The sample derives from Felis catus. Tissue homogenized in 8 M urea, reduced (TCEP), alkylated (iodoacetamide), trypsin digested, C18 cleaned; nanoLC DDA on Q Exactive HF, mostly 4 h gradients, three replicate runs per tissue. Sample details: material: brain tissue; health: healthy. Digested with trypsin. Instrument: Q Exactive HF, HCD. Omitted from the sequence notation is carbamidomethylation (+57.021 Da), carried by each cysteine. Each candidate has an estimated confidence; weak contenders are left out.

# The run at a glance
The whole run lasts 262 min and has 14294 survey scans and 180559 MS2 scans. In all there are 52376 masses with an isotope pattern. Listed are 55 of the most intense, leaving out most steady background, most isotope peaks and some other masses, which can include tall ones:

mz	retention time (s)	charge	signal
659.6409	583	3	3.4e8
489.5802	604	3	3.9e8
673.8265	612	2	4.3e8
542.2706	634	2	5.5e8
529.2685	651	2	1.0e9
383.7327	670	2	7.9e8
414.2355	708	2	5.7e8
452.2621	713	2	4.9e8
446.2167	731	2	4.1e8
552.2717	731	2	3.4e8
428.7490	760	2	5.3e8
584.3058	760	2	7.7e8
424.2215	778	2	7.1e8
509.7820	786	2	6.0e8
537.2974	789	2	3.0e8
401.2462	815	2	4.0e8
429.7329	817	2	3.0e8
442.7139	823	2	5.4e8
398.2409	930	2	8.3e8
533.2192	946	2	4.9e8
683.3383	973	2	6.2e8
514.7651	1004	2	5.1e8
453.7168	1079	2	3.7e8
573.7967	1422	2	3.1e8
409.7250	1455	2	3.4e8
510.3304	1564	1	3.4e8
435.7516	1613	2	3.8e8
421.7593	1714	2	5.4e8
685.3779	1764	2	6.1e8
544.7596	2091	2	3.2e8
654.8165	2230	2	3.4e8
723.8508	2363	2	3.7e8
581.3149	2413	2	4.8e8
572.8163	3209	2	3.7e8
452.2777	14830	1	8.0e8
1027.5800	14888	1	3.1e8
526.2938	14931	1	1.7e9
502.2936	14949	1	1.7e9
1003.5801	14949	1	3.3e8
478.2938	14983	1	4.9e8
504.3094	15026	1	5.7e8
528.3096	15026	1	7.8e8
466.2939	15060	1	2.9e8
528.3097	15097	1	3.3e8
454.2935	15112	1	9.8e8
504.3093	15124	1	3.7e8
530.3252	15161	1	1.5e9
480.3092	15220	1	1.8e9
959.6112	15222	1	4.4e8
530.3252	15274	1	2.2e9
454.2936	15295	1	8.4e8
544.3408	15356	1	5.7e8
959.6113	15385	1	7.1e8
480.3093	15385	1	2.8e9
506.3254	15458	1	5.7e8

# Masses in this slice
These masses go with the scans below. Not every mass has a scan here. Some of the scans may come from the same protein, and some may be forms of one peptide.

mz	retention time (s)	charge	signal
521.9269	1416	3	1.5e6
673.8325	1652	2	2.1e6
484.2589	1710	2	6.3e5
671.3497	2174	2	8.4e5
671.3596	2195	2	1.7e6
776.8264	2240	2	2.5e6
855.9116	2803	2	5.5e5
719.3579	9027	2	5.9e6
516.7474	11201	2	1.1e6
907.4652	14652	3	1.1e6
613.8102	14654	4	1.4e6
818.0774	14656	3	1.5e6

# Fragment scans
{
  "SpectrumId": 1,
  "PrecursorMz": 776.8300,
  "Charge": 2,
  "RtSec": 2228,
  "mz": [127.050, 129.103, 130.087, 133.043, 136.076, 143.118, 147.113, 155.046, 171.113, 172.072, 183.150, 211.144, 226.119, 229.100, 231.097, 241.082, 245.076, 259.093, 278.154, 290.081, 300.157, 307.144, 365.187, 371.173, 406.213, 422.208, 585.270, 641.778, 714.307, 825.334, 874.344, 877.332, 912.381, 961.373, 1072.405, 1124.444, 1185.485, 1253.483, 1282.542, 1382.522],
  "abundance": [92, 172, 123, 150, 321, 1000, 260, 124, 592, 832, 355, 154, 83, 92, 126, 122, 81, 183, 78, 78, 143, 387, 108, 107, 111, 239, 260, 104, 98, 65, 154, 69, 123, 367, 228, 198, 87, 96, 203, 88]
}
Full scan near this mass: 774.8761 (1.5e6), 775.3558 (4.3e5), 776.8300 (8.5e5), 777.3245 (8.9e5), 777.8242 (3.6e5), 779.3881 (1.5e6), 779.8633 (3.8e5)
Ranked matches:
- GNVPLCSCCVVCK 0.90
Labelled peaks: y(1)-H2O 129.103, y(1)-NH3 130.087, C(cam) immonium 133.043, y(1) 147.113, b(2)-NH3 155.046, b(2) 172.072, y(2) 307.144, int. PLC 371.173, y(3) 406.213, y(10)^2 641.778, y(6) 825.334, y(7) 912.381, y(8) 1072.405, y(9) 1185.485, y(10) 1282.542

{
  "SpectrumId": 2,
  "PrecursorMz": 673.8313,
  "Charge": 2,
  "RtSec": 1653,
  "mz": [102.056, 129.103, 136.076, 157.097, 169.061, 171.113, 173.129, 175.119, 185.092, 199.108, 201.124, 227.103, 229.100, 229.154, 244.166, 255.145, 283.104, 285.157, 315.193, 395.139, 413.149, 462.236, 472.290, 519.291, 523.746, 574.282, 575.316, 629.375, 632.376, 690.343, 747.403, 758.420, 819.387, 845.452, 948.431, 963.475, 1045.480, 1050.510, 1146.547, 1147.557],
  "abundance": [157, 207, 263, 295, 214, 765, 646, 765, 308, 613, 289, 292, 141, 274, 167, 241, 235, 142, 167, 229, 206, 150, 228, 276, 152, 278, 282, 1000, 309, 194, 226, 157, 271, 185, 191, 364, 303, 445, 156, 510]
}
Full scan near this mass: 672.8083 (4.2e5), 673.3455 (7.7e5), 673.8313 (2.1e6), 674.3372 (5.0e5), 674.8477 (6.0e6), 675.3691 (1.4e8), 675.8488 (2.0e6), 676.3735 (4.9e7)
Ranked matches:
- PTPSSEDLSVASR isolated at M+1 0.90
Labelled peaks: E immonium 102.056, a(2) 171.113, y(1) 175.119, b(2) 199.108, y(5) 519.291, y(11)^2 574.282, y(6) 632.376, y(7) 747.403, y(9) 963.475, y(10) 1050.510, y(11) 1147.557
Further peaks fit a co-eluting peptide: EGNPEEDLTADR/2 at m/z 673.30, with y(5) 575.316, y(6) 690.343, y(7) 819.387, y(8) 948.431, y(9) 1045.480

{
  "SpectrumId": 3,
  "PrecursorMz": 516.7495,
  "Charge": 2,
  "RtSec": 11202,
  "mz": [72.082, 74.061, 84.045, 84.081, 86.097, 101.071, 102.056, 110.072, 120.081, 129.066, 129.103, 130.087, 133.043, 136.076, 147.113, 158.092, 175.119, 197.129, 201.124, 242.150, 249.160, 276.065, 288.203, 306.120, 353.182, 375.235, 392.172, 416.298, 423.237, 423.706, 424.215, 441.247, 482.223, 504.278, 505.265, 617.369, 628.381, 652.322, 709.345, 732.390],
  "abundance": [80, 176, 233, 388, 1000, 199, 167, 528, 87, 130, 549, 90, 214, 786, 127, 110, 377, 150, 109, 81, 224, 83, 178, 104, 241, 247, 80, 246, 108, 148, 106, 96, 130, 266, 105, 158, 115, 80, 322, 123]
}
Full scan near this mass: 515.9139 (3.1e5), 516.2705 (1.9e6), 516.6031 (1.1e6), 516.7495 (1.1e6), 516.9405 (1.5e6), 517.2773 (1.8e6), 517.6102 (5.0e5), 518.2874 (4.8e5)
Ranked matches:
- GEHGFIGCR 0.90
Labelled peaks: E-H2O immonium 84.045, L/I immonium 86.097, E immonium 102.056, H immonium 110.072, F immonium 120.081, C(cam) immonium 133.043, y(1)-NH3 158.092, y(1) 175.119, b(3)-H2O 306.120, y(3) 392.172, y(7)^2 423.706, y(5) 652.322, y(6) 709.345
Further peaks fit a co-eluting peptide: QLQALTCDLESLR/3 at m/z 516.27, with b(2) 242.150, y(2) 288.203, y(3) 375.235, b(4) 441.247, y(4) 504.278, y(6) 732.390

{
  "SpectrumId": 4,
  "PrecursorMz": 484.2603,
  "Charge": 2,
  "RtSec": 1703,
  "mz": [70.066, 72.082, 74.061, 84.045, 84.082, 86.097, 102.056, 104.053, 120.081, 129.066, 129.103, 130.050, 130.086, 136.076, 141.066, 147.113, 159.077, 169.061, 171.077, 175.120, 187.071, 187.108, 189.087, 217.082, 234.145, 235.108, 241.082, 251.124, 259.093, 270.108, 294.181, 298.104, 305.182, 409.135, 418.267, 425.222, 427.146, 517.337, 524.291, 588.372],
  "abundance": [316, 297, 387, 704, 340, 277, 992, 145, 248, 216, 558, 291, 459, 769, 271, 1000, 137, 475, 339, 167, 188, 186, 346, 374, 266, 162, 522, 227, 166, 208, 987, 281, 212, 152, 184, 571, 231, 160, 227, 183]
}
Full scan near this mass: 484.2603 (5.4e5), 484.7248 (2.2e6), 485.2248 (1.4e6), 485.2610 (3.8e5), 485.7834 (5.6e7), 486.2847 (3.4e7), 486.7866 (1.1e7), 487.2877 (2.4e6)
Ranked matches:
- TDYAVLASK 0.99
Labelled peaks: V immonium 72.082, a(1) 74.061, K-NH3 immonium 84.082, L/I immonium 86.097, y(1)-H2O 129.103, y(1)-NH3 130.086, Y immonium 136.076, y(1) 147.113, a(2) 189.087, b(2) 217.082, y(2) 234.145, y(3) 305.182, y(4) 418.267, y(8)-NH3^2 425.222, y(5) 517.337, y(6) 588.372

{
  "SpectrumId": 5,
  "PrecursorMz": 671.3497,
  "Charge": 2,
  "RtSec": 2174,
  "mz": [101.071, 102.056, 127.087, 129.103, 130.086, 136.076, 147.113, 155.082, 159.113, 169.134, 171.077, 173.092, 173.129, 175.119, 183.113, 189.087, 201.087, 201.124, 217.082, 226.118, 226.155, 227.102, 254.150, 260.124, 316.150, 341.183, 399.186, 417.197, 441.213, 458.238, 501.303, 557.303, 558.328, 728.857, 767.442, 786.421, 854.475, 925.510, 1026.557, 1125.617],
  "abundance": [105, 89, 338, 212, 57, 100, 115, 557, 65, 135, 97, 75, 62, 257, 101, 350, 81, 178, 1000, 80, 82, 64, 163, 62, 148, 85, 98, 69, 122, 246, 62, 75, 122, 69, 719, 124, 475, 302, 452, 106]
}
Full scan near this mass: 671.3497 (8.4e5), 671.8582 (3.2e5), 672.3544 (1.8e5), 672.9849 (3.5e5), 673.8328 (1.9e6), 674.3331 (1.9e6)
Ranked matches:
- SEVTASPLVGPER 0.99
Labelled peaks: E immonium 102.056, int. GP-CO 127.087, int. GP 155.082, int. TA 173.092, int. VT-CO 173.129, y(1) 175.119, int. VT-H2O 183.113, a(2) 189.087, int. VT 201.124, b(2) 217.082, int. PE 227.102, int. VGP 254.150, int. TAS 260.124, b(3) 316.150, b(4)-H2O 399.186, b(4) 417.197, y(4)-NH3 441.213, y(4) 458.238, y(5) 557.303, y(7) 767.442, y(8) 854.475, y(9) 925.510, y(10) 1026.557, y(11) 1125.617

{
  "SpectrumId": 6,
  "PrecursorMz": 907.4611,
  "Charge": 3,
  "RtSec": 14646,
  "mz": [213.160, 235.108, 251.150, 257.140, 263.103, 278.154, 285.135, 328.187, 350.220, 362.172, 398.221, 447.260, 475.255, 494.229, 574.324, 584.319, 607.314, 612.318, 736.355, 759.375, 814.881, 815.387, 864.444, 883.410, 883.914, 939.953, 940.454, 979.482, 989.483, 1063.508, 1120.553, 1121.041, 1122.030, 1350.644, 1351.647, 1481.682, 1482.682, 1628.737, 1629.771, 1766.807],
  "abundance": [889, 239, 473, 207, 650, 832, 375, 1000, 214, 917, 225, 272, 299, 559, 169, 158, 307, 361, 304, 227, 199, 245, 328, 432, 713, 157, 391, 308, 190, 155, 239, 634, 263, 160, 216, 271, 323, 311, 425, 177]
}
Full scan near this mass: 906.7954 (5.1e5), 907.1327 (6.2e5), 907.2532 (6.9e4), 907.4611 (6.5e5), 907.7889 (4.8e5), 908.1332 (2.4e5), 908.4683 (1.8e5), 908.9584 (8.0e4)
Ranked matches:
- HKLVDFVIHFMEEIDKEISEMK isolated at M+3 0.95
Labelled peaks: y(2) 278.154, int. LVD 328.187, int. VIH 350.220, int. VDF 362.172, int. IHF 398.221, int. LVDF 475.255, y(4) 494.229, y(5) 607.314, y(6) 736.355, y(13)^2 814.881, y(13)^2 iso1 815.387, y(7) 864.444, y(14)^2 883.410, y(14)^2 iso1 883.914, y(15)^2 939.953, y(15)^2 iso1 940.454, y(8) 979.482, y(16)^2 989.483, y(18)^2 1120.553, y(11) 1350.644, y(11) iso1 1351.647, y(12) 1481.682, y(12) iso1 1482.682, y(13) 1628.737

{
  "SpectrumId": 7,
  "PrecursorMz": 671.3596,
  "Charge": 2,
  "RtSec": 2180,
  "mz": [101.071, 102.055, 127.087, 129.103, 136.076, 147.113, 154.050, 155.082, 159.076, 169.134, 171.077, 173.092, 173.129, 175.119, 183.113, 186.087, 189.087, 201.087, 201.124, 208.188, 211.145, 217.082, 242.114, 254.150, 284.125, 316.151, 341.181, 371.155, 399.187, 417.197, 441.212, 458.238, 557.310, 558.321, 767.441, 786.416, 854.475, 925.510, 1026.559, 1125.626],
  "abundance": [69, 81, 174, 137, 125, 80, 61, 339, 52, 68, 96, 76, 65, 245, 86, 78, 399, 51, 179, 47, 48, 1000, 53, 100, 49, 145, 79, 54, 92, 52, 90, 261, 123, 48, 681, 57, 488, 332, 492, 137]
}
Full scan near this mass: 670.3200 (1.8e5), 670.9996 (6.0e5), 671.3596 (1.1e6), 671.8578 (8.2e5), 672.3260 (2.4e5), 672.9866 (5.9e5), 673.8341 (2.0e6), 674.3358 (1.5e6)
Same precursor as scan 5 and at about the same time. Shared peaks include scan 5's y(1), y(4), y(5), y(7), y(8), y(9), y(10) and y(11).
Ranked matches:
- SEVTASPLVGPER 0.99
Labelled peaks: E immonium 102.055, int. GP-CO 127.087, int. GP 155.082, int. AS 159.076, int. TA 173.092, int. VT-CO 173.129, y(1) 175.119, int. VT-H2O 183.113, a(2) 189.087, int. VT 201.124, int. PL 211.145, b(2) 217.082, int. VGP 254.150, int. GPE 284.125, b(3) 316.151, b(4)-H2O 399.187, b(4) 417.197, y(4)-NH3 441.212, y(4) 458.238, y(5) 557.310, y(7) 767.441, y(8) 854.475, y(9) 925.510, y(10) 1026.559, y(11) 1125.626

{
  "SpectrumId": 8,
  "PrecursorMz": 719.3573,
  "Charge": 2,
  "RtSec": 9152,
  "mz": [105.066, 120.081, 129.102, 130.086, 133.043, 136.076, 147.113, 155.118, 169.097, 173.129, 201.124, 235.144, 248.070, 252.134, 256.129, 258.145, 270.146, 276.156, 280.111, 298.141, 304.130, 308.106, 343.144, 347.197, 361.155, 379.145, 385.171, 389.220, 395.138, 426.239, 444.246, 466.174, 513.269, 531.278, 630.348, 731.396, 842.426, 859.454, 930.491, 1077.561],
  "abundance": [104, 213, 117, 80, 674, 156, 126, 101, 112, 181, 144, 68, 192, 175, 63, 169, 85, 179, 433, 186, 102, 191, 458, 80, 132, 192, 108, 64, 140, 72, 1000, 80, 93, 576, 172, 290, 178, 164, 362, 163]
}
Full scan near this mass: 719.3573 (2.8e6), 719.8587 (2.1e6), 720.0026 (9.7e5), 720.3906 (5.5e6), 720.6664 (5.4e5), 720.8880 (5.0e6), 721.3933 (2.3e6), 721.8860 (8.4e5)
Ranked matches:
- LSCFAQTVSPAEK 0.99
Labelled peaks: F immonium 120.081, y(1)-H2O 129.102, y(1)-NH3 130.086, C(cam) immonium 133.043, y(1) 147.113, int. PA 169.097, a(2) 173.129, b(2) 201.124, int. SC 248.070, int. SPA 256.129, y(2)-H2O 258.145, y(2) 276.156, int. CF-CO 280.111, int. PAE 298.141, int. CF 308.106, b(3)-H2O 343.144, y(3) 347.197, b(3) 361.155, int. CFA 379.145, int. SPAE 385.171, int. SCF 395.138, y(4)-H2O 426.239, y(4) 444.246, int. SCFA 466.174, y(5)-H2O 513.269, y(5) 531.278, y(6) 630.348, y(7) 731.396, y(8)-NH3 842.426, y(8) 859.454, y(9) 930.491, y(10) 1077.561

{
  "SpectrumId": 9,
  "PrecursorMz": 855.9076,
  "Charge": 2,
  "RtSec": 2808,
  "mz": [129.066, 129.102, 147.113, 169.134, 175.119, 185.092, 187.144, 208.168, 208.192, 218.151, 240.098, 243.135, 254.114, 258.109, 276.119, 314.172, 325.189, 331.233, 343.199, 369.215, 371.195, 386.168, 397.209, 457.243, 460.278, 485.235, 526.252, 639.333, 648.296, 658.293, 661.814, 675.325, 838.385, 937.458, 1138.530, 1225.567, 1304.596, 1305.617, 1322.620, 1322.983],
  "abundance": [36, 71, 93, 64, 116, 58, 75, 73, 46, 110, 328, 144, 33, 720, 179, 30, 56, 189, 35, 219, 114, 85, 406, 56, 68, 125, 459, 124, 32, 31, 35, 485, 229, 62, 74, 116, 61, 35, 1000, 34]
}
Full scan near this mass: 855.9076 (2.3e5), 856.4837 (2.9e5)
Ranked matches:
- SSTIPSSNVYPGGSMAR 0.99
Labelled peaks: y(1) 175.119, int. PS 185.092, b(3)-H2O 258.109, b(3) 276.119, b(4)-H2O 371.195, int. PSSN 386.168, int. PSSNV 485.235, y(10)^2 526.252, int. PSSNVY 648.296, y(7)-NH3 658.293, y(13)^2 661.814, y(7) 675.325, y(8) 838.385, y(9) 937.458, y(11) 1138.530, y(12) 1225.567, y(13)-H2O 1304.596, y(13) 1322.620

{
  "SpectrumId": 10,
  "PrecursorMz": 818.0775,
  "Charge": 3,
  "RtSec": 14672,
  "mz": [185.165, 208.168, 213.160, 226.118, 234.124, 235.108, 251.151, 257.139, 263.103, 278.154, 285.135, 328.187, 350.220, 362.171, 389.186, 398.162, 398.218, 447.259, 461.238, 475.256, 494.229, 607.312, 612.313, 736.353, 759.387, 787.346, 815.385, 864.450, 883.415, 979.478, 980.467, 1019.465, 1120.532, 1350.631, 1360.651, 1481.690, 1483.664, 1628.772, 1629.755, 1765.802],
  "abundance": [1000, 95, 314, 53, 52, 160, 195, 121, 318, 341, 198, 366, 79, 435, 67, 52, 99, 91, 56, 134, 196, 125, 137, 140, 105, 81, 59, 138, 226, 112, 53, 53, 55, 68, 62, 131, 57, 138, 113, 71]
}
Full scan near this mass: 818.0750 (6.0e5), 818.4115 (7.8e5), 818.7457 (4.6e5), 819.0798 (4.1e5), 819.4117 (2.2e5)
Ranked matches:
- LVDFVIHFMEEIDKEISEMK 0.99
Labelled peaks: a(2) 185.165, b(2) 213.160, int. DF-CO 235.108, int. IH 251.151, int. HF-CO 257.139, int. DF 263.103, y(2) 278.154, int. HF 285.135, b(3) 328.187, int. VIH 350.220, int. VDF 362.171, y(3)-H2O 389.186, int. IHF 398.218, a(4) 447.259, int. VDFV 461.238, b(4) 475.256, y(4) 494.229, y(5) 607.312, y(6) 736.353, y(7) 864.450, y(14)^2 883.415, y(8) 979.478, y(18)^2 1120.532, b(11) 1360.651, y(12) 1481.690, y(13) 1628.772, y(14) 1765.802

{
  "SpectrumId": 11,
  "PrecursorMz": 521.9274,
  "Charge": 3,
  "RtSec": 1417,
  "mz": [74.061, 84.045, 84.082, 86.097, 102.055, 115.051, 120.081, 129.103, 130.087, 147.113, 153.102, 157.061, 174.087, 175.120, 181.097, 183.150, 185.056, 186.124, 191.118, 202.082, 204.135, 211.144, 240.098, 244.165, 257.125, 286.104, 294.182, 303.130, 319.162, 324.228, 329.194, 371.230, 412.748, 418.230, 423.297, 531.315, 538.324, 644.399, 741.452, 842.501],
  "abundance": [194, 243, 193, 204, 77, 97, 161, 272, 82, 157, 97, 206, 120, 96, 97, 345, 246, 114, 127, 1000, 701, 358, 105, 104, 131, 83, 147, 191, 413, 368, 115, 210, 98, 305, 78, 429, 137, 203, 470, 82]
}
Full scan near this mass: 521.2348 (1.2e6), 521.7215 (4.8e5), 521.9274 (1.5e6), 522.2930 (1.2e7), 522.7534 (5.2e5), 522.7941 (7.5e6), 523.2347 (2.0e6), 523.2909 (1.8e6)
Ranked matches:
- SSTTSSVVASAEQPGR 0.45
- TGGGGGGSARVCARSGR isolated at M+1 0.15
The fragments do not clearly separate these candidates.
Labelled peaks (top candidate): T immonium 74.061, E-H2O immonium 84.045, E immonium 102.055, b(2)-H2O 157.061, y(1) 175.120, y(3) 329.194
Further peaks fit a co-eluting peptide: SNTPILVDGK/2 at m/z 522.29, with y(1) 147.113, b(2) 202.082, y(2) 204.135, b(3) 303.130, y(3) 319.162, y(4) 418.230, y(5) 531.315, y(6) 644.399, y(7) 741.452, y(8) 842.501

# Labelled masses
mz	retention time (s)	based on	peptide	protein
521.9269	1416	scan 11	SSTTSSVVASAEQPGR (only a guess)	PPP1R2, if the peptide is right
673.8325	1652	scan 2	PTPSSEDLSVASR isolated at M+1	-
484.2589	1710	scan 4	TDYAVLASK	DGKE
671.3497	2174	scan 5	SEVTASPLVGPER	MARK1
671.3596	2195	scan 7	SEVTASPLVGPER	MARK1
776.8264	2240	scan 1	GNVPLCSCCVVCK	DGKE
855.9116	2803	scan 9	SSTIPSSNVYPGGSMAR	MARK1
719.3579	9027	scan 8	LSCFAQTVSPAEK	FSCN1
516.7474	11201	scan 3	GEHGFIGCR	FSCN1
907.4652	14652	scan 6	HKLVDFVIHFMEEIDKEISEMK isolated at M+3	TPRG1L
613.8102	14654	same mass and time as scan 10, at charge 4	LVDFVIHFMEEIDKEISEMK	TPRG1L
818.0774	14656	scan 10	LVDFVIHFMEEIDKEISEMK	TPRG1L

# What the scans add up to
- Scans 1 and 4: 2 peptides of Diacylglycerol kinase (DGKE, A0ABI7XW25). These scans cover residues 127-139 and 201-209 of its 578 residues.
- Scans 3 and 8: 2 peptides of Fascin (FSCN1, A0ABI7WIB9). These scans cover residues 119-131 and 366-374 of its 469 residues.
- Scans 5, 7 and 9: 2 peptides of non-specific serine/threonine protein kinase (MARK1, A0ABI7W382). These scans cover residues 464-476 and 479-495 of its 789 residues.
- Scans 6 and 10: 2 peptides of Actin related protein 2/3 complex subunit 4 (TPRG1L, A0ABI7WYR9). These scans cover residues 225-246 of its 264 residues.